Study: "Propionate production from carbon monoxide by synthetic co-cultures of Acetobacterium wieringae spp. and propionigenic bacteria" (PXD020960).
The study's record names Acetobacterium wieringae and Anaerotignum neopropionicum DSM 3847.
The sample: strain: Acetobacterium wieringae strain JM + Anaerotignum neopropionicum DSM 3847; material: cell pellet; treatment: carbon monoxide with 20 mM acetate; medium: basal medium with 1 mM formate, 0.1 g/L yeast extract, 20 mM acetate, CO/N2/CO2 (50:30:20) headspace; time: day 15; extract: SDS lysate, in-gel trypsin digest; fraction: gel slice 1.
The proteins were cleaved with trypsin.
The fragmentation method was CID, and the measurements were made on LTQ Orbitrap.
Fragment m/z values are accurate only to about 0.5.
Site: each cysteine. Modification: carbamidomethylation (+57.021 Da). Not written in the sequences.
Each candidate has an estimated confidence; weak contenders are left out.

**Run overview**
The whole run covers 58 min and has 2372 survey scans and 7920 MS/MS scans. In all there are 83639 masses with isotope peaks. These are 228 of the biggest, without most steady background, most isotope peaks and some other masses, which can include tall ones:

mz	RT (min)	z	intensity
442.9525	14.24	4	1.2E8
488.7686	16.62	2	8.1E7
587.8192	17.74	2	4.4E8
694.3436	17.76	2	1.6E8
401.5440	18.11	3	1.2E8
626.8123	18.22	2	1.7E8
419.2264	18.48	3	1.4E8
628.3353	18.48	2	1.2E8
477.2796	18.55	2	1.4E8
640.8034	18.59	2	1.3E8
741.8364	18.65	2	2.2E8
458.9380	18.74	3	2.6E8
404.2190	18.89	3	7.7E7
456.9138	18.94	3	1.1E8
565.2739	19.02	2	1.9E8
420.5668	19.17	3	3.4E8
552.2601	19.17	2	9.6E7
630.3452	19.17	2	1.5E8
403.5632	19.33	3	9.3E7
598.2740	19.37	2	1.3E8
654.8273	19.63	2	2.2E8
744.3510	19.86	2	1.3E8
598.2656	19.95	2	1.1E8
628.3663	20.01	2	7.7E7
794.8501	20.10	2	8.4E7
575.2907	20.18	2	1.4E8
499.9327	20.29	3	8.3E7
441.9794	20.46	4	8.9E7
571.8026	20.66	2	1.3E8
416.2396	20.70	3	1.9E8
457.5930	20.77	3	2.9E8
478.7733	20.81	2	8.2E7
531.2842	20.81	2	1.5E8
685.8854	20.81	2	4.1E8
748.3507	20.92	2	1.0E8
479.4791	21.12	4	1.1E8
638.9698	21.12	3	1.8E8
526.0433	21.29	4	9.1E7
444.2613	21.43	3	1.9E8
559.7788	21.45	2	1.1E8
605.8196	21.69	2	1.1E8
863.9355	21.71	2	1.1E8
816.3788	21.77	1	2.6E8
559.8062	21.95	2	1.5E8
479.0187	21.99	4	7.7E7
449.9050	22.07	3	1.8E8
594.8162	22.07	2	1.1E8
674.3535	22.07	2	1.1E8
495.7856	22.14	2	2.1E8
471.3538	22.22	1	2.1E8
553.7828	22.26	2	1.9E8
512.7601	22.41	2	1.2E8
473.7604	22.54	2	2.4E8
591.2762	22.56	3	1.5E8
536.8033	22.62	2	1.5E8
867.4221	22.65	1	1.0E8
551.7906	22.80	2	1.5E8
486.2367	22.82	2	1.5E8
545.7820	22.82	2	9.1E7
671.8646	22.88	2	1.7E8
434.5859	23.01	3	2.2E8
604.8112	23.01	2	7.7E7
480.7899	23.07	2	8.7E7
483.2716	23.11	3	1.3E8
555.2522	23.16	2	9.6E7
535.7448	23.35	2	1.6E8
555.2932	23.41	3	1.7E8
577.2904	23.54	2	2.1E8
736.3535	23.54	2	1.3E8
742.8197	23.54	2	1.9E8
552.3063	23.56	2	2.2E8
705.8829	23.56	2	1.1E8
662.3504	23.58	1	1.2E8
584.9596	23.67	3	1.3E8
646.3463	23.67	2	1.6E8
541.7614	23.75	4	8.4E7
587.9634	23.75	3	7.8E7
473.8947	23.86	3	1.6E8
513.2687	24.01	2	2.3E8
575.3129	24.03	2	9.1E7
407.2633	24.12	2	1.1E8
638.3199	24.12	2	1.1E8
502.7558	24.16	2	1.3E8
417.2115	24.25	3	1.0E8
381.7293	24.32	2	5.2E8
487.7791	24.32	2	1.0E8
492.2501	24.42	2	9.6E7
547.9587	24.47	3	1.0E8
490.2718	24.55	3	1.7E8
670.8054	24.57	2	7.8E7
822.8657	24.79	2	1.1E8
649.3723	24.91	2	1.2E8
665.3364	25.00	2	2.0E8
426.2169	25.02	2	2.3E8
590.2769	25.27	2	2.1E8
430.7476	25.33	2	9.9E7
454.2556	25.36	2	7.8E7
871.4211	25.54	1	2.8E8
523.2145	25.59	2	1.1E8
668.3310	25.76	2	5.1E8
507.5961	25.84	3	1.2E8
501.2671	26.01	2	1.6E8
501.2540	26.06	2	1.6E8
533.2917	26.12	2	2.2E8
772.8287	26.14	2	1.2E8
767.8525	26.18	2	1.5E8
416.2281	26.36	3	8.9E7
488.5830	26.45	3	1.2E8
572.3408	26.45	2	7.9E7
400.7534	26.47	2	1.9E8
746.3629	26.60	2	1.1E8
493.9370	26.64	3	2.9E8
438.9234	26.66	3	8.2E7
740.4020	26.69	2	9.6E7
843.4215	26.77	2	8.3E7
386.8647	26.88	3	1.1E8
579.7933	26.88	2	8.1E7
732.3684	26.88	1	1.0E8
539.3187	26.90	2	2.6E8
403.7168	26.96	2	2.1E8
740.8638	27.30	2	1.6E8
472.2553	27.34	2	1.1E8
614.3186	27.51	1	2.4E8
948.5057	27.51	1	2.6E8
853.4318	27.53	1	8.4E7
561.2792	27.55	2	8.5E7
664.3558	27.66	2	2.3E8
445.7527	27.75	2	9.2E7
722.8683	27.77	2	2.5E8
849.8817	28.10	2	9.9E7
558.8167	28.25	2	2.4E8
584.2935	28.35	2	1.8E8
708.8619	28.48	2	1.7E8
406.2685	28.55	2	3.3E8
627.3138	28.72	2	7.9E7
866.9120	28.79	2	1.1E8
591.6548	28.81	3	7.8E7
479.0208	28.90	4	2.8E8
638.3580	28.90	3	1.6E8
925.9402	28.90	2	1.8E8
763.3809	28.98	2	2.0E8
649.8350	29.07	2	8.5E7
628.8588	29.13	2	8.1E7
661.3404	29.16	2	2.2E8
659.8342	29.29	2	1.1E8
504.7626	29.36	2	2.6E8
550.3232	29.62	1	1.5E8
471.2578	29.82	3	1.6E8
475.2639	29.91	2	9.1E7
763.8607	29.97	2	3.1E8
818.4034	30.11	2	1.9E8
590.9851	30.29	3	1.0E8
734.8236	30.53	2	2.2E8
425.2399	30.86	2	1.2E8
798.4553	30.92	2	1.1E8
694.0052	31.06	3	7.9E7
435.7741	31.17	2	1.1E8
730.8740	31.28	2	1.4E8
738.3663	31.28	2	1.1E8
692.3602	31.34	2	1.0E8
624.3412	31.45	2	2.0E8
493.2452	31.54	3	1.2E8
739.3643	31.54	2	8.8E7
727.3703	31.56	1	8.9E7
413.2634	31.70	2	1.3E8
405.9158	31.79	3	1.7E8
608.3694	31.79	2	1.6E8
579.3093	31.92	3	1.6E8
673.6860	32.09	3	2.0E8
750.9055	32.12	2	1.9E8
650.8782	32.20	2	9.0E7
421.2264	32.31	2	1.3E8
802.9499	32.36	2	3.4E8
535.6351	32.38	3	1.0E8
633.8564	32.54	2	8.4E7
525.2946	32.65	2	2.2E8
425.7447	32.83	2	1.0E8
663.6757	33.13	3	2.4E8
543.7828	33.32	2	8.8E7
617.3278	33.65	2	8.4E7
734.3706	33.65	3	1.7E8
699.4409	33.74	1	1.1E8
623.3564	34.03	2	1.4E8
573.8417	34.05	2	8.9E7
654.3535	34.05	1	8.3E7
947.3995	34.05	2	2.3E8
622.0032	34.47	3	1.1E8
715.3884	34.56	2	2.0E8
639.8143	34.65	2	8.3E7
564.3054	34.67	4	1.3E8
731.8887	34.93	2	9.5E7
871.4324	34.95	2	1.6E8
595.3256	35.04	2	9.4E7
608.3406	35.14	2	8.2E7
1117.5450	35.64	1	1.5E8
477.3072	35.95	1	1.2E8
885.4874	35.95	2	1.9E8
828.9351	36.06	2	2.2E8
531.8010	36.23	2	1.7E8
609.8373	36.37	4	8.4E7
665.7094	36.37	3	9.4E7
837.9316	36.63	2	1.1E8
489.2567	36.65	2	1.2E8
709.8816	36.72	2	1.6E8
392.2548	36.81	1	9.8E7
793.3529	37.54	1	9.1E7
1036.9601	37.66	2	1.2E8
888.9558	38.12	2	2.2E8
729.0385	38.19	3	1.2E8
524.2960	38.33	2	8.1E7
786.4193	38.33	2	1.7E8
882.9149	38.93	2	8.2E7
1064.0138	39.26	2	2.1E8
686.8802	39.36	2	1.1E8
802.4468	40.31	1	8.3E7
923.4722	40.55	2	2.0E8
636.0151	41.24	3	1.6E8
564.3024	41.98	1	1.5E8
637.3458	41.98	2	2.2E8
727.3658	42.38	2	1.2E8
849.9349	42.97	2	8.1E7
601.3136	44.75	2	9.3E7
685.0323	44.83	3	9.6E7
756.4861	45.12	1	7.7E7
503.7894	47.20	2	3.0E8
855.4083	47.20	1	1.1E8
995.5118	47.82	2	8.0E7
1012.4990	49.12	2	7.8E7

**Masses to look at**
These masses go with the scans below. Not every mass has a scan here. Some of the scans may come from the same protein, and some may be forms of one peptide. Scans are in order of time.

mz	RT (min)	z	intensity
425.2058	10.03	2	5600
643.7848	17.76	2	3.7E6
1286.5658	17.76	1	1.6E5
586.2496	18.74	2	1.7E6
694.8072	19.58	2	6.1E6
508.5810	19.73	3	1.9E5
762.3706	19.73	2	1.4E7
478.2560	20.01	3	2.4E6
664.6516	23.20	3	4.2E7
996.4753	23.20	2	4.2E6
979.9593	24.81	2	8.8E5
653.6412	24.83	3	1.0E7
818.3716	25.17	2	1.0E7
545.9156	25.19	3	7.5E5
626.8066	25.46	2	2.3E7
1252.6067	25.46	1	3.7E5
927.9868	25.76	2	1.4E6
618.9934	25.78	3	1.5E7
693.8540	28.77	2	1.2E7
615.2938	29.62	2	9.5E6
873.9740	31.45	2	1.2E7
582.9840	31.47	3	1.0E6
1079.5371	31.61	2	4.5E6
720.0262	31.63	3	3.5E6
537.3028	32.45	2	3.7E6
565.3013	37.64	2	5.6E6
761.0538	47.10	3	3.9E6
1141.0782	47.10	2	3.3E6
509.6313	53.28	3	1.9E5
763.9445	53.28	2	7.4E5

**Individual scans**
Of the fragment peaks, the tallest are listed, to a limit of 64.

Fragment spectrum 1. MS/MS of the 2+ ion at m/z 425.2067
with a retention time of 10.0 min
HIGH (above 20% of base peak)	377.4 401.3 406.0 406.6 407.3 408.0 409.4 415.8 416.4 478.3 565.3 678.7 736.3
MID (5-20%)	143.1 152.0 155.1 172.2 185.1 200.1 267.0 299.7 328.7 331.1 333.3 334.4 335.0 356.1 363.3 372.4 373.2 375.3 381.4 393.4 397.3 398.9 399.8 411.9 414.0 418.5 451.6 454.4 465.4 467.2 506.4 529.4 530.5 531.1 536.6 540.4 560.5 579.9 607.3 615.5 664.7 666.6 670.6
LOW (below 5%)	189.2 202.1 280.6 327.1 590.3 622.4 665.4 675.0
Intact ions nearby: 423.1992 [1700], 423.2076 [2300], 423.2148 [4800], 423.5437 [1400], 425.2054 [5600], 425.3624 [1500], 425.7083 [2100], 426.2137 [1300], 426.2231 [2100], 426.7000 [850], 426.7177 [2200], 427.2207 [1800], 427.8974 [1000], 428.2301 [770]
Putative peptide: GNLSTSDR (fairly confident, 90%)
Protein: Ferrous iron transport protein B (feoB_2, A0A136WCM2, Anaerotignum neopropionicum)
Annotation: parent-H2O++ 416.4, y5 565.3, y4 478.3, y3 377.4, b2 172.2, b2-NH3 155.1

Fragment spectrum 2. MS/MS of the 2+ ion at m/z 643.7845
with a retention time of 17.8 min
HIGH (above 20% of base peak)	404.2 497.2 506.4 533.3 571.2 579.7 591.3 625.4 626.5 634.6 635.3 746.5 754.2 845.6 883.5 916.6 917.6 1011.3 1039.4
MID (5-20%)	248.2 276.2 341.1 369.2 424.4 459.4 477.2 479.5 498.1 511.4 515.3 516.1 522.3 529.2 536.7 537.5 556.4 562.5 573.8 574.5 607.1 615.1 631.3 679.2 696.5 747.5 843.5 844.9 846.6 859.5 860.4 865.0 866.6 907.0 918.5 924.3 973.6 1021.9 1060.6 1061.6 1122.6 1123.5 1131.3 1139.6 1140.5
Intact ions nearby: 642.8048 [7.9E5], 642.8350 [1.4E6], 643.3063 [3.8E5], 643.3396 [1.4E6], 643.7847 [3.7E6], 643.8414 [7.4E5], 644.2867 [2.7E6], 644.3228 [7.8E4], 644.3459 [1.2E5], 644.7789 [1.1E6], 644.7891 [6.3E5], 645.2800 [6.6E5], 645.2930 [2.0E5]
Putative peptide: GAFQEYNNDTK (confident, 99%)
Protein: Endo-1,4-beta-xylanase A (xynA1_6, A0A136WIQ2, Anaerotignum neopropionicum)
Annotation: y6 754.2, y9++ 579.7, y7 883.5, parent-H2O++ 634.6, y5 591.3, b4 404.2, y8 1011.3, b9 1039.4, b5 533.3, y8++ 506.4, b3 276.2, y4 477.2, b10 1140.5, b5-H2O 515.3, b6-NH3 679.2, y2 or a3 248.2, b10-NH3 1123.5, b10-H2O 1122.6, b8 924.3

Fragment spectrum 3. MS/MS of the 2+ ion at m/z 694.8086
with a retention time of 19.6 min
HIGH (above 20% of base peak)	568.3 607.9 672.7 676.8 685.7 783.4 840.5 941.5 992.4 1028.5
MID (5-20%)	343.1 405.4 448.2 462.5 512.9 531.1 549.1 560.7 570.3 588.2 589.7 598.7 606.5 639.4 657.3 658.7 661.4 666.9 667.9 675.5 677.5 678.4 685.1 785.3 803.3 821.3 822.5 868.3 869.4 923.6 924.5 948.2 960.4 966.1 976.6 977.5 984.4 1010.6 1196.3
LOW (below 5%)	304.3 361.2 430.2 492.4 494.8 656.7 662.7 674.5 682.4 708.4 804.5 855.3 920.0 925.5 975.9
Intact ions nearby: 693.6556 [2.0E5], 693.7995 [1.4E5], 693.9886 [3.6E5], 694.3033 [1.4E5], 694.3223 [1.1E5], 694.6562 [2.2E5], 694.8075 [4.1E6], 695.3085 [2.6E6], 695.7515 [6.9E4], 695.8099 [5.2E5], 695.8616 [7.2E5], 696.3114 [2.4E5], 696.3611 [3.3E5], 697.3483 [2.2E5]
Putative peptide: SSWSTGSGAYTER (confident, 99%)
Protein: Endo-1,4-beta-xylanase A (xynA1_6, A0A136WIQ2, Anaerotignum neopropionicum)
Annotation: y8 840.5, parent-H2O++ 685.7, y10 1028.5, y9 941.5, y11++ 607.9, y4 568.3, y7 783.4, y3 405.4, y5 639.4, y9-NH3 924.5, b3-H2O 343.1, b10 984.4, b9 821.3, y10-H2O 1010.6, b4 448.2, b4-H2O 430.2, b3 361.2, y9-NH3 13C 925.5, y2 304.3

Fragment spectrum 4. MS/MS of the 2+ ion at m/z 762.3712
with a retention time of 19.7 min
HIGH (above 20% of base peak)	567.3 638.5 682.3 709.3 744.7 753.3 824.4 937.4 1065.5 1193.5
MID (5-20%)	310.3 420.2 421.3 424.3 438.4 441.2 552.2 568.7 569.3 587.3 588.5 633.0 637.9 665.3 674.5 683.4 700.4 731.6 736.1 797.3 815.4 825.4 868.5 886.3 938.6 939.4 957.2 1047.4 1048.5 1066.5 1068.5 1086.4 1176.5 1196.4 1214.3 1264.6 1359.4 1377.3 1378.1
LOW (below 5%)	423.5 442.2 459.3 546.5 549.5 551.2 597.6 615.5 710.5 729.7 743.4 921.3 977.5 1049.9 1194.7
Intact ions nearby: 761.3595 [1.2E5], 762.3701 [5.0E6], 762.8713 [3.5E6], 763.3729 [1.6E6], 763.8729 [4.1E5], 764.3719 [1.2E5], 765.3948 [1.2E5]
Putative peptide: TGTAQQLDAAEQYK (confident, 99%)
Protein: Endo-1,4-beta-xylanase A (xynA1_6, A0A136WIQ2, Anaerotignum neopropionicum)
Annotation: parent-H2O++ 753.3, y8 937.4, y7 824.4, y9 1065.5, y6 709.3, y10 1193.5, y4 567.3, y5 638.5, b7-H2O 682.3, y12-H2O++ 674.5, y9-NH3 1048.5, b6-H2O 569.3, b7 700.4, y10-NH3 1176.5, b8 815.4, y11 1264.6, b11 1086.4, y3 438.4, b10-H2O 939.4, y2 310.3, b9-H2O 868.5, b10 957.2, b12 1214.3, b5-H2O 441.2, y10-H2O++ 588.5, b12-H2O 1196.4, b11-H2O 1068.5, y7 13C 825.4, b6 587.3, y9 13C 1066.5, b8-H2O 797.3, b9 886.3, y9-H2O 1047.4, y3-NH3 421.3, y3-H2O 420.2, y11++ 633.0, b5 459.3, y6 13C 710.5

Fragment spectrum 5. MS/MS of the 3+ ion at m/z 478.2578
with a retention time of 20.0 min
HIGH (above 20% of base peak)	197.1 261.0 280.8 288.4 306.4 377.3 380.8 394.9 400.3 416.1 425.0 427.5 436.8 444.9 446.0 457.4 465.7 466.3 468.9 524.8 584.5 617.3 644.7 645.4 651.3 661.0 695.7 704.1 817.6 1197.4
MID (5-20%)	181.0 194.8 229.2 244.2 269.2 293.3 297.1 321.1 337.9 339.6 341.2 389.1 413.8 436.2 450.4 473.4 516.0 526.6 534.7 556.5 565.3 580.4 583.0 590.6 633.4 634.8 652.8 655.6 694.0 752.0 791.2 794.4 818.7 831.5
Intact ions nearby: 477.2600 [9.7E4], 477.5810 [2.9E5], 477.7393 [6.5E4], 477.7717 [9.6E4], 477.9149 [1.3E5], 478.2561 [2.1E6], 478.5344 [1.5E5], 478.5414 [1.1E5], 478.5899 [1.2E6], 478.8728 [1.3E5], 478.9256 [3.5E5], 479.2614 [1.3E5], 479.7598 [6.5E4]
Putative peptide: no peptide assigned

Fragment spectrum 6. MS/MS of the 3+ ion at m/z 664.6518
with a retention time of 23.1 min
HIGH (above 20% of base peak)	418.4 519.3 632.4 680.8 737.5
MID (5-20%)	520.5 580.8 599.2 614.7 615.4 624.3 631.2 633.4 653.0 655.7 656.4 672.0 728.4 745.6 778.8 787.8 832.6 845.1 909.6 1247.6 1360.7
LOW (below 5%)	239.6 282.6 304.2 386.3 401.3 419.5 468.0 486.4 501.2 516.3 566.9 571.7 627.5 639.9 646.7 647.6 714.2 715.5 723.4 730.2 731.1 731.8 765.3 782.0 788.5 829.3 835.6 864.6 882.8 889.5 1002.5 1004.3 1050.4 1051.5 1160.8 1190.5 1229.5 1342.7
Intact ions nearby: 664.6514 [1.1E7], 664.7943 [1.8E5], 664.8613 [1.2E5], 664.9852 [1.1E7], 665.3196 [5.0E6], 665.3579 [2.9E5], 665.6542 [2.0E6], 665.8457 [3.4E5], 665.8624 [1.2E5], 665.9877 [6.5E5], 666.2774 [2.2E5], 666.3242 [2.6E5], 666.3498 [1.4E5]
Putative peptide: VEKELDDDSESIITNER (confident, 99%)
Protein: Ferrous iron transport protein B (feoB_2, A0A136WCM2, Anaerotignum neopropionicum)
Annotation: y5 632.4, y4 519.3, b13++ 737.5, y3 418.4, b12++ 680.8, b14++ 787.8, b13-H2O++ or y6-NH3 728.4, y6 745.6, b15++ 845.1, y5 13C 633.4, y5-NH3 or b11-H2O++ 615.4, y7 832.6, b12-H2O++ 672.0, b12 1360.7, b10++ 580.8, y4 13C 520.5, b11 1247.6, b11++ 624.3, b16++ 909.6, y2 304.2, y15++ 882.8, y11++ 639.9, b4 486.4, y3-NH3 401.3, y3 13C 419.5, b12-H2O 1342.7

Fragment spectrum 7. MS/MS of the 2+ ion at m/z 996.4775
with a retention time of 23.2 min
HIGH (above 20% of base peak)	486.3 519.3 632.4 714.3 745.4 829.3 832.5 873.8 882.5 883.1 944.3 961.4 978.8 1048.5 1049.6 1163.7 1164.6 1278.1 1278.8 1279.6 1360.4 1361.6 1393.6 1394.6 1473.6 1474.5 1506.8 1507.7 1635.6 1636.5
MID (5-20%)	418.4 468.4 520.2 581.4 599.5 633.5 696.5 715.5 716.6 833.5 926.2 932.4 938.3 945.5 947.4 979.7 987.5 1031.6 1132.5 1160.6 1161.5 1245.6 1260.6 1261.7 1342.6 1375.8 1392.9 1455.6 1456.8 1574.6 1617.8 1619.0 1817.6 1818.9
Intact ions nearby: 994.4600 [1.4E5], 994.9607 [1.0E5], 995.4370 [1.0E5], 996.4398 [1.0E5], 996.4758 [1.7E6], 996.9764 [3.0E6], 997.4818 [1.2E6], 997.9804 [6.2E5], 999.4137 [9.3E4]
Same neutral mass as scan 6, in a different charge state and at about the same time. Shared peaks include that scan's b4, b12, y3, y4, y5, y6, y7 and y15++.
Putative peptide: VEKELDDDSESIITNER (confident, 99%)
Protein: Ferrous iron transport protein B (feoB_2, A0A136WCM2, Anaerotignum neopropionicum)
Annotation: y9 1048.5, y10 1163.7, y11 1278.8, y5 632.4, y4 519.3, y13 1506.8, y12 1393.6, y15++ 882.5, y7 832.5, b6 714.3, y11 13C 1279.6, b8 944.3, b13 1473.6, y14 1635.6, y9 13C 1049.6, b7 829.3, b12 1360.4, y12 13C 1394.6, y8 961.4, y13 13C 1507.7, b4 486.3, b13 13C 1474.5, y14 13C 1636.5, b12 13C 1361.6, y6 745.4, y10 13C 1164.6, y14-H2O 1617.8, b12-H2O 1342.6, y7 13C 833.5, b10 1160.6, parent-H2O++ 987.5, b6 13C 715.5, y16++ 947.4, b13-H2O 1455.6, b8 13C 945.5, y5 13C 633.5, y3 418.4, b5 599.5, b14 1574.6, b4-H2O 468.4, y11-NH3 1261.7, b8-H2O 926.2, a10 1132.5, b5-H2O 581.4, b6-H2O 696.5, y4 13C 520.2, y14-H2O 13C 1619.0, y11-H2O 1260.6, b16 1817.6, b10 13C 1161.5, y12-H2O 1375.8

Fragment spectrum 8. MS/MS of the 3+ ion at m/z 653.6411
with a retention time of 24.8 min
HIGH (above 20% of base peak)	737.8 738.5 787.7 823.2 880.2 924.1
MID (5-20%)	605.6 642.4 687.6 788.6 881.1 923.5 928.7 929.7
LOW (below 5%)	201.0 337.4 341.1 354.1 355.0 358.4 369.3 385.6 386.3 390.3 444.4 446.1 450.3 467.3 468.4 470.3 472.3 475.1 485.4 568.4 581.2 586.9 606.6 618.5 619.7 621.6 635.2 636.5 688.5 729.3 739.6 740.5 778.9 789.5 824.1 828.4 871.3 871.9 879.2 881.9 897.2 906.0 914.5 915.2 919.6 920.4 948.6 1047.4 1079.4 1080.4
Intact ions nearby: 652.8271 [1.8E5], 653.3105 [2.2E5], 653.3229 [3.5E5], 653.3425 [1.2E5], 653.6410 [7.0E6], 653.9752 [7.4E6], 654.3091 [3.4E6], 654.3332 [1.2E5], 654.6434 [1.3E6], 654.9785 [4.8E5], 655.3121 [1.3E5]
Putative peptide: LSNAVTYFDTNDDNNKK (confident, 99%)
Protein: Endo-1,4-beta-xylanase A (xynA1_6, A0A136WIQ2, Anaerotignum neopropionicum)
Annotation: y15++ 880.2, y13++ 787.7, y14++ 823.2, y12++ 737.8, y16++ 923.5, y11++ 687.6, b6-H2O 568.4, b5-NH3 468.4, b4 386.3, b5-H2O 467.3, b2 201.0, y16-H2O++ 914.5, b4-NH3 369.3

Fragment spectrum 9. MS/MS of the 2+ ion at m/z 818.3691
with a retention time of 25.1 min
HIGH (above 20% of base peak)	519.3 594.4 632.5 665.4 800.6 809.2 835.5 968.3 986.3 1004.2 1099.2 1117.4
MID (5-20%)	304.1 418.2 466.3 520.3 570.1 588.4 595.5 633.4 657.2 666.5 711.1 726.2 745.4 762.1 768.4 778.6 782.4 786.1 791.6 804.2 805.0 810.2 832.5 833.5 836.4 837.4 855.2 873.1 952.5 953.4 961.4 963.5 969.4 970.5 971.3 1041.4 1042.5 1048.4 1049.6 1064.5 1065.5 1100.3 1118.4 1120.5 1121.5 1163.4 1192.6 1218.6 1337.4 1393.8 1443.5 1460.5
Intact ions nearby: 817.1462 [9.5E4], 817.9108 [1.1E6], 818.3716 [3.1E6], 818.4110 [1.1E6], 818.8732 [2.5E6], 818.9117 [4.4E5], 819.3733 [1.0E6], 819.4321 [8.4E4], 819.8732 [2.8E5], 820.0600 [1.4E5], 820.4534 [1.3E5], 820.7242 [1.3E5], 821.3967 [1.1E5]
Compared with scan 6, the neutral mass is about 356.21 Da lighter. Recurring here: that scan's y2, y3, y4, y5, y6 and y7.
Putative peptide: ELDDDSESIITNER (confident, 99%)
Protein: Ferrous iron transport protein B (feoB_2, A0A136WCM2, Anaerotignum neopropionicum)
Annotation: y4 519.3, y5 632.5, b10 1117.4, parent-H2O++ 809.2, b9-H2O 986.3, y7 832.5, y5 13C 633.4, y6 745.4, y3 418.2, y9 1048.4, y8 961.4, y4 13C 520.3, b5-H2O 570.1, b7 804.2, b6-H2O 657.2, b11 1218.6, y2 304.1, b5 588.4, y9 13C 1049.6, b10 13C 1118.4, y7 13C 833.5, b13-H2O 1443.5

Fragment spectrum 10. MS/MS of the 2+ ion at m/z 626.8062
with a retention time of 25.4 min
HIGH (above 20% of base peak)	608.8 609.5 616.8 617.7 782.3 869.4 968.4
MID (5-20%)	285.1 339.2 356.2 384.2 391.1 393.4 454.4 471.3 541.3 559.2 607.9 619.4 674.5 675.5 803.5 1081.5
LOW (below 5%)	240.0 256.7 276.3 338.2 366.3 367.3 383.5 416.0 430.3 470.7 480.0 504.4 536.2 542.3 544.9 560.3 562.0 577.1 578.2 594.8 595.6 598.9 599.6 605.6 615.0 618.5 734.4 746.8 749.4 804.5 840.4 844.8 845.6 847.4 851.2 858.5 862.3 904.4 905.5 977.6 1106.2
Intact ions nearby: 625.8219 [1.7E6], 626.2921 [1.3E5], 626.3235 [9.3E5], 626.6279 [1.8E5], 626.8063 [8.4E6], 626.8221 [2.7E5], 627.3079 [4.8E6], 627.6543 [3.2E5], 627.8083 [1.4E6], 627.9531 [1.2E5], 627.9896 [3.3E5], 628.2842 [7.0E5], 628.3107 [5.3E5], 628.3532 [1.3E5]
Putative peptide: GNLVSYDIDEK (confident, 99%)
Protein: Endo-1,4-beta-xylanase A (xynA1_6, A0A136WIQ2, Anaerotignum neopropionicum)
Annotation: y7 869.4, y8 968.4, parent-H2O++ 617.7, y6 782.3, b3 285.1, b4 384.2, y5 619.4, y9++ 541.3, y3 391.1, a4 356.2, b5 471.3, y9 1081.5, b8 862.3, y2 276.3, b4-NH3 367.3, b7 749.4

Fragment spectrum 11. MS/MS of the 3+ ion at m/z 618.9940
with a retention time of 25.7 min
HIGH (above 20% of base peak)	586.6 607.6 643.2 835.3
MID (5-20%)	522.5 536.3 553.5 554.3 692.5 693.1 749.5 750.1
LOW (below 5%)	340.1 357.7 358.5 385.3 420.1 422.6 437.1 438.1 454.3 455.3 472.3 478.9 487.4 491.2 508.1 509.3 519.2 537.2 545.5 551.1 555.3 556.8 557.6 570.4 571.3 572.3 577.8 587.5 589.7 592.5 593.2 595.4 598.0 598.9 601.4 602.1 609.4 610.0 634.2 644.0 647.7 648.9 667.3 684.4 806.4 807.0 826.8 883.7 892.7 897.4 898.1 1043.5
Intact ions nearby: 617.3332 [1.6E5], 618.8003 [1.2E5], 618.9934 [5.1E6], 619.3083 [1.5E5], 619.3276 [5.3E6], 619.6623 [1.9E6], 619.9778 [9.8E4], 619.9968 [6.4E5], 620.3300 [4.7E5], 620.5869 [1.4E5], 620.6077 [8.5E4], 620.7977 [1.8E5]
Putative peptide: ADGNNVIQSIEARPTAAK (confident, 99%)
Protein: Endo-1,4-beta-xylanase A (xynA1_6, A0A136WIQ2, Anaerotignum neopropionicum)
Annotation: y6 643.2, y16++ 835.3, y11++ 586.6, y13++ 692.5, y14++ 749.5, y10++ 522.5, y6 13C 644.0, y15++ 806.4, y9++ 478.9, y10 1043.5

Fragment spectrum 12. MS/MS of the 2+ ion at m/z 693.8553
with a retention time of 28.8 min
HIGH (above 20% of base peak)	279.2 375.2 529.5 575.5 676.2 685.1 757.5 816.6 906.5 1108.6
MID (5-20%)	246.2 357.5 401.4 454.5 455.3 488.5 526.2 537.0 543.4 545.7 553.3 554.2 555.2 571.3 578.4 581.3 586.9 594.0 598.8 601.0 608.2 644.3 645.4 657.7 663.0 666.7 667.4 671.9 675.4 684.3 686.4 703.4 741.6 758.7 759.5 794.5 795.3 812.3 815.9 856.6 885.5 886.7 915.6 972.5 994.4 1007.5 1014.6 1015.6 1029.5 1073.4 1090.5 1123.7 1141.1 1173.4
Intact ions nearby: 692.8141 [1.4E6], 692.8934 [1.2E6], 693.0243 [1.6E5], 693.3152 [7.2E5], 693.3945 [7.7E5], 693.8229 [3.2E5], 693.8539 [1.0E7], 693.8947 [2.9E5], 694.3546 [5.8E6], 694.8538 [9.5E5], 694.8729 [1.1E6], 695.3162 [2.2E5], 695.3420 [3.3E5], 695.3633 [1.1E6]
Putative peptide: ADGNNVIQSIEAR (confident, 99%)
Protein: Endo-1,4-beta-xylanase A (xynA1_6, A0A136WIQ2, Anaerotignum neopropionicum)
Annotation: y7 816.6, parent-H2O++ 685.1, y5 575.5, y3 375.2, b7 684.3, b6 571.3, b6-NH3 554.2, b7-NH3 667.4, y8 915.6, b6-H2O 553.3, y6 703.4, y9 1029.5, b10-H2O 994.4, b8-NH3 795.3, y2 246.2, b8 812.3, y4 488.5, y6-NH3 686.4, b5-NH3 455.3, b8-H2O 794.5, a6 543.4, b11-H2O 1123.7, y11++ 601.0, b6-NH3 13C 555.2

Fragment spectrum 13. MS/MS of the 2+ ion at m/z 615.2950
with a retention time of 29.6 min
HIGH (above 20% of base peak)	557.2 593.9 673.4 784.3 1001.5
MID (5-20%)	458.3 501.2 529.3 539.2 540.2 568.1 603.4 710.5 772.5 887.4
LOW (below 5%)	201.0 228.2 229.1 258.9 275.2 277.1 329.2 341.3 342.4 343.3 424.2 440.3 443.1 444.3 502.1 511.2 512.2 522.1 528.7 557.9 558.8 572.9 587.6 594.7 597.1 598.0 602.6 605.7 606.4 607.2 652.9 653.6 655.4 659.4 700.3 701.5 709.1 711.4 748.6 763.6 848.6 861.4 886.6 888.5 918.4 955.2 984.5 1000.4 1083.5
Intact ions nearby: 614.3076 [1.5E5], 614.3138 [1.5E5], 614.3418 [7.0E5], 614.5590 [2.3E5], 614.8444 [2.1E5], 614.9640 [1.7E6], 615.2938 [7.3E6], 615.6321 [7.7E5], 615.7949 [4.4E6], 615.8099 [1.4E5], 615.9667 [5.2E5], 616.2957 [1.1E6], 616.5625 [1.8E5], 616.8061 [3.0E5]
Putative peptide: DINDVPWDGAK (confident, 99%)
Protein: Endo-1,4-beta-xylanase A (xynA1_6, A0A136WIQ2, Anaerotignum neopropionicum)
Annotation: y6 673.4, b5 557.2, y9 1001.5, y7 772.5, y9++ 501.2, y8 887.4, b5-H2O 539.2, b4 458.3, a5 529.3, b2 229.1, parent-H2O++ 606.4, y8 13C 888.5, y8++ 444.3, y10++ 557.9, b3 343.3

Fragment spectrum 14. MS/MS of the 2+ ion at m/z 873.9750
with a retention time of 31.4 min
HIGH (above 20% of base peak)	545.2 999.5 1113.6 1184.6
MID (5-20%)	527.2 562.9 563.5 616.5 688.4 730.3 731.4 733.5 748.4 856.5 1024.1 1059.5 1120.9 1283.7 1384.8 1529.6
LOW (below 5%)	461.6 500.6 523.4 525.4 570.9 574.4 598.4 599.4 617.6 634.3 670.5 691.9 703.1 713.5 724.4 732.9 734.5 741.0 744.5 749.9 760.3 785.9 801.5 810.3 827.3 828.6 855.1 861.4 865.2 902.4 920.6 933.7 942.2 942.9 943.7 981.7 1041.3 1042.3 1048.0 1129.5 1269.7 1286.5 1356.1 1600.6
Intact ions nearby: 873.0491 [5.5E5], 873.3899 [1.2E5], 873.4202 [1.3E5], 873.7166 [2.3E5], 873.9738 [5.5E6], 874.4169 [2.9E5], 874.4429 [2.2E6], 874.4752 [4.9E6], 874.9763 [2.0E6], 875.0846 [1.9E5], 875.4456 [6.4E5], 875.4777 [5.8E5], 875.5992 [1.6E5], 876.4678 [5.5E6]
Putative peptide: TFNTVANPTINISGVAK (confident, 99%)
Protein: Endo-1,4-beta-xylanase A (xynA1_6, A0A136WIQ2, Anaerotignum neopropionicum)
Annotation: y12 1184.6, y10 999.5, y11 1113.6, b5-H2O 545.2, y7 688.4, b7-NH3 731.4, b7-H2O 730.3, b6-H2O 616.5, b7 748.4, b10 1059.5, y13 1283.7, y14 1384.8, y15++ 749.9, b6 634.3, b8-H2O 827.3, y9 902.4, b6-H2O 13C 617.6, y6 574.4, b12-NH3 1269.7, y8 801.5

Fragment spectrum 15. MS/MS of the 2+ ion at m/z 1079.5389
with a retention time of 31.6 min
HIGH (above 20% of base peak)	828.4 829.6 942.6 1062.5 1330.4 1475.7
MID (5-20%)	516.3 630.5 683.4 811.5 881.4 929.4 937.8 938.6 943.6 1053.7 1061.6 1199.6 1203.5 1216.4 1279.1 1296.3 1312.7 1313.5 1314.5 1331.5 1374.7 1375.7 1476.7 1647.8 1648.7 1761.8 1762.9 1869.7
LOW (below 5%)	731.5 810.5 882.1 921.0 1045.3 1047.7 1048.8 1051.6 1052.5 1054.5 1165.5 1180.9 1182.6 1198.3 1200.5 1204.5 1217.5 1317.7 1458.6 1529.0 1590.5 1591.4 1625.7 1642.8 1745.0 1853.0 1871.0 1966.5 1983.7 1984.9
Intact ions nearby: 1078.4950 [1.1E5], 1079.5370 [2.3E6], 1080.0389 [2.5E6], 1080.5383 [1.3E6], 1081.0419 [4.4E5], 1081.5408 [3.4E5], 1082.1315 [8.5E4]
Putative peptide: LGIINGDTGNNFNPTNNINR (confident, 99%)
Protein: Endo-1,4-beta-xylanase A (xynA1_6, A0A136WIQ2, Anaerotignum neopropionicum)
Annotation: y7 828.4, y8 942.6, y7 13C 829.6, y13 1475.7, b13 1330.4, b13-NH3 1313.5, y12 1374.7, y10 1203.5, y15 1647.8, y17++ 937.8, y8 13C 943.6, y13 13C 1476.7, y5 630.5, b13 13C 1331.5, b12-NH3 1199.6, y16 1761.8, y15 13C 1648.7, b13-NH3 13C 1314.5, y4 516.3, y12 13C 1375.7, y7-NH3 811.5, b13-H2O 1312.7, y16++ 881.4, y16 13C 1762.9, b7 683.4, b18-NH3 1853.0, y11 1317.7, y7-H2O 810.5, y10 13C 1204.5, b15 1529.0, y6 731.5, b11-NH3 1052.5, y13-NH3 1458.6, b16 1642.8, b11-H2O 1051.6, b16-NH3 1625.7, b12-NH3 13C 1200.5

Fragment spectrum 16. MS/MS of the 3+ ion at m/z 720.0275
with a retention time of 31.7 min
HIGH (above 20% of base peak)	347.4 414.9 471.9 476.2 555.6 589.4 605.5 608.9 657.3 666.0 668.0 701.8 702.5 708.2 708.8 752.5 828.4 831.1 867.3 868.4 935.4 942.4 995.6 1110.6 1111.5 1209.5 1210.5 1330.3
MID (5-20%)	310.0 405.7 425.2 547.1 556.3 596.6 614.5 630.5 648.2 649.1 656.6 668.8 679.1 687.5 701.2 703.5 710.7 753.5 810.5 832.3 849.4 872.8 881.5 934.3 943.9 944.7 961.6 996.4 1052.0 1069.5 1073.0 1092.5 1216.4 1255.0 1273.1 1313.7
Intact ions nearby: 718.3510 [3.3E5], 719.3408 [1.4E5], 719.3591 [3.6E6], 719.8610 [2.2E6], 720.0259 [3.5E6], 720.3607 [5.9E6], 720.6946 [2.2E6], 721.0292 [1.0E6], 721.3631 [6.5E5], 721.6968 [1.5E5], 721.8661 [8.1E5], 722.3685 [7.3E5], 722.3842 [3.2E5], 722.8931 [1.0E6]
The same neutral mass as scan 15, in a different charge state and at about the same time. Shared peaks include scan 15's y5, y7, y8 and y16++.
Putative peptide: LGIINGDTGNNFNPTNNINR (fairly confident, 90%)
Protein: Endo-1,4-beta-xylanase A (xynA1_6, A0A136WIQ2, Anaerotignum neopropionicum)
Annotation: y7 828.4, b12++ 608.9, y7++ 414.9, y8++ 471.9, y8 942.4, b13++ 666.0, b18++ 935.4, b11 1069.5, y5 630.5, y16++ 881.5, y7-H2O 810.5, b12 1216.4

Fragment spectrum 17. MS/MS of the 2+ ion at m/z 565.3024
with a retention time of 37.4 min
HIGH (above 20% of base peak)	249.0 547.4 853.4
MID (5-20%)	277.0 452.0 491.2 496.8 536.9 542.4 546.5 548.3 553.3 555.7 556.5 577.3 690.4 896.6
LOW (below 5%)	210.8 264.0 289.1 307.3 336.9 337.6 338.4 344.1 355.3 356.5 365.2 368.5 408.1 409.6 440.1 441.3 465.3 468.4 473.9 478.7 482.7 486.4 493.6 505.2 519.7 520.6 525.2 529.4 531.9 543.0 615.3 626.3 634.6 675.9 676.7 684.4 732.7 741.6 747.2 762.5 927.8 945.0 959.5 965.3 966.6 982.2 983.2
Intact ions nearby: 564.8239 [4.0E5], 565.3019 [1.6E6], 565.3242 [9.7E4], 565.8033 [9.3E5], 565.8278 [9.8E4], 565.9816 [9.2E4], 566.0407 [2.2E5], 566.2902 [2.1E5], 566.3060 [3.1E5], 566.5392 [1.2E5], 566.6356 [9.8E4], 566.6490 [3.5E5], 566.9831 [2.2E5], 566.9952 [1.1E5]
Putative peptide: YIYIGEMIK (confident, 99%)
Protein: Ferrous iron transport protein B (feoB_2, A0A136WCM2, Anaerotignum neopropionicum)
Annotation: y7 853.4, a2 249.0, y6 690.4, y5 577.3, b2 277.0, b4 553.3, y8 966.6, b3 440.1

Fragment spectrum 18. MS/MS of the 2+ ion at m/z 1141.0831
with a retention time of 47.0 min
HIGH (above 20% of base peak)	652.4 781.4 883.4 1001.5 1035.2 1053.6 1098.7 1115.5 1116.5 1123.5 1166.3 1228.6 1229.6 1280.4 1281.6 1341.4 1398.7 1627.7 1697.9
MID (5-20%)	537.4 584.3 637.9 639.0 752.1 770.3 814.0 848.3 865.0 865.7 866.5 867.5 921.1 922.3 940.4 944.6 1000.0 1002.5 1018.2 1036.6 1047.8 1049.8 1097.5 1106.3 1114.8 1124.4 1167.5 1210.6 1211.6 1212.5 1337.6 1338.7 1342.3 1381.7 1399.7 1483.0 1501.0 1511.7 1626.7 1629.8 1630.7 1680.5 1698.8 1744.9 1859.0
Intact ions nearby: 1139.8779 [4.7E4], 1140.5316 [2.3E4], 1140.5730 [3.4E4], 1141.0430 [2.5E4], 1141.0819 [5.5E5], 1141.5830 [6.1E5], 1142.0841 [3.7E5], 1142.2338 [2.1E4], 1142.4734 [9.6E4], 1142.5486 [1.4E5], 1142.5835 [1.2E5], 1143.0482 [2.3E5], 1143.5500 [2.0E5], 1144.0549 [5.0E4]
Putative peptide: AVINSVADLGLLNGYEDNTFR (confident, 99%)
Protein: Endo-1,4-beta-xylanase A (xynA1_6, A0A136WIQ2, Anaerotignum neopropionicum)
Annotation: y9 1115.5, y8 1001.5, y12 1398.7, y10 1228.6, y15 1697.9, y6 781.4, y9 13C 1116.5, b11 1053.6, y11 1341.4, y10 13C 1229.6, b9 883.4, y14 13C 1627.7, y5 652.4, y12 13C 1399.7, y14 1626.7, b15 1501.0, y4 537.4, y12-NH3 1381.7, b9-NH3 866.5, y15 13C 1698.8, b18 1859.0, y13 1511.7, y10-H2O 1210.6, b11-NH3 1036.6, b10 940.4, b16 1629.8, y8 13C 1002.5, b14 1337.6, y10-H2O 13C 1211.6, b6 584.3, y7 944.6, y11 13C 1342.3, b17 1744.9, b16 13C 1630.7, b9-NH3 13C 867.5, y14++ 814.0, y9-H2O 1097.5, b14 13C 1338.7, b8 770.3

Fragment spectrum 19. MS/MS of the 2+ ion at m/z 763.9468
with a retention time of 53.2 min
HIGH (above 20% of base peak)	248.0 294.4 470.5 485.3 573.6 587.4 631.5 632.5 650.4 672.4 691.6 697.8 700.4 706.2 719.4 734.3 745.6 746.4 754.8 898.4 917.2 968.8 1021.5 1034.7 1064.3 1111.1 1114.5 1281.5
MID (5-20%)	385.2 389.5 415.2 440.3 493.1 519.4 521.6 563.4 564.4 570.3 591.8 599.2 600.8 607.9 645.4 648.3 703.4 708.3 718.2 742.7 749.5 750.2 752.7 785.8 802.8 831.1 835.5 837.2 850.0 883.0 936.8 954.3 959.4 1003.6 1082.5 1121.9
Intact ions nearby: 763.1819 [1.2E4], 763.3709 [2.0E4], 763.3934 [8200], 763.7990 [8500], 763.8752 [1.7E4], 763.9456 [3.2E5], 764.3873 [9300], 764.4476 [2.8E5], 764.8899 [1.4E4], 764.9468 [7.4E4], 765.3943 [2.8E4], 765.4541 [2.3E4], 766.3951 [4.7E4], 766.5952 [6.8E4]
Putative peptide: ISEDAIILVDVLAR (fairly confident, 95%)
Protein: Endo-1,4-beta-xylanase A (xynA1_6, A0A136WIQ2, Anaerotignum neopropionicum)
Annotation: y6 672.4, b12 1281.5, y8 898.4, parent-H2O++ 754.8, y4-H2O 440.3, y10 1082.5

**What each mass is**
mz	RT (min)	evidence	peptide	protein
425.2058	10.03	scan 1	GNLSTSDR	Ferrous iron transport protein B (A0A136WCM2)
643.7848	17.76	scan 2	GAFQEYNNDTK	Endo-1,4-beta-xylanase A (A0A136WIQ2)
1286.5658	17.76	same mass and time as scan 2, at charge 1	GAFQEYNNDTK	Endo-1,4-beta-xylanase A (A0A136WIQ2)
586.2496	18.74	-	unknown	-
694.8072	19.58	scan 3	SSWSTGSGAYTER	Endo-1,4-beta-xylanase A (A0A136WIQ2)
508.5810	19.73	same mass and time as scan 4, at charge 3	TGTAQQLDAAEQYK	Endo-1,4-beta-xylanase A (A0A136WIQ2)
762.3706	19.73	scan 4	TGTAQQLDAAEQYK	Endo-1,4-beta-xylanase A (A0A136WIQ2)
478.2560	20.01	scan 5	unknown	-
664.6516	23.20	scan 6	VEKELDDDSESIITNER	Ferrous iron transport protein B (A0A136WCM2)
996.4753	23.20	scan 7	VEKELDDDSESIITNER	Ferrous iron transport protein B (A0A136WCM2)
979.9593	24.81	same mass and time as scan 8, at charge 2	LSNAVTYFDTNDDNNKK	Endo-1,4-beta-xylanase A (A0A136WIQ2)
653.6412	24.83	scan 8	LSNAVTYFDTNDDNNKK	Endo-1,4-beta-xylanase A (A0A136WIQ2)
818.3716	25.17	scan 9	ELDDDSESIITNER	Ferrous iron transport protein B (A0A136WCM2)
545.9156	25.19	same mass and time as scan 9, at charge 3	ELDDDSESIITNER	Ferrous iron transport protein B (A0A136WCM2)
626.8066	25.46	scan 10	GNLVSYDIDEK	Endo-1,4-beta-xylanase A (A0A136WIQ2)
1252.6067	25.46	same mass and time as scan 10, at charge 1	GNLVSYDIDEK	Endo-1,4-beta-xylanase A (A0A136WIQ2)
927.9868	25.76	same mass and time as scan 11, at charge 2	ADGNNVIQSIEARPTAAK	Endo-1,4-beta-xylanase A (A0A136WIQ2)
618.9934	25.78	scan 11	ADGNNVIQSIEARPTAAK	Endo-1,4-beta-xylanase A (A0A136WIQ2)
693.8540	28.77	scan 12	ADGNNVIQSIEAR	Endo-1,4-beta-xylanase A (A0A136WIQ2)
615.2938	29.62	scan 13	DINDVPWDGAK	Endo-1,4-beta-xylanase A (A0A136WIQ2)
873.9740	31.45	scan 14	TFNTVANPTINISGVAK	Endo-1,4-beta-xylanase A (A0A136WIQ2)
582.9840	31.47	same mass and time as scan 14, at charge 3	TFNTVANPTINISGVAK	Endo-1,4-beta-xylanase A (A0A136WIQ2)
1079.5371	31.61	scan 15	LGIINGDTGNNFNPTNNINR	Endo-1,4-beta-xylanase A (A0A136WIQ2)
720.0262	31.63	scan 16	LGIINGDTGNNFNPTNNINR	Endo-1,4-beta-xylanase A (A0A136WIQ2)
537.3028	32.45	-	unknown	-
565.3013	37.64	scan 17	YIYIGEMIK	Ferrous iron transport protein B (A0A136WCM2)
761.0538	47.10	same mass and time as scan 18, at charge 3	AVINSVADLGLLNGYEDNTFR	Endo-1,4-beta-xylanase A (A0A136WIQ2)
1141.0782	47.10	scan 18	AVINSVADLGLLNGYEDNTFR	Endo-1,4-beta-xylanase A (A0A136WIQ2)
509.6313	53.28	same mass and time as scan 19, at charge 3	ISEDAIILVDVLAR	Endo-1,4-beta-xylanase A (A0A136WIQ2)
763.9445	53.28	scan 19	ISEDAIILVDVLAR	Endo-1,4-beta-xylanase A (A0A136WIQ2)

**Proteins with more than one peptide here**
- Scans 1, 6, 7, 9 and 17: 4 peptides of Ferrous iron transport protein B (feoB_2, A0A136WCM2, Anaerotignum neopropionicum). These scans cover residues 227-252 and 261-268 of its 722 residues.
- Scans 2, 3, 4, 8, 10, 11, 12, 13, 14, 15, 16, 18 and 19: 12 peptides of Endo-1,4-beta-xylanase A (xynA1_6, A0A136WIQ2, Anaerotignum neopropionicum). These scans cover residues 29-60, 81-94, 173-206, 542-558, 581-593, 677-705, 852-862 and 875-891 of its 918 residues.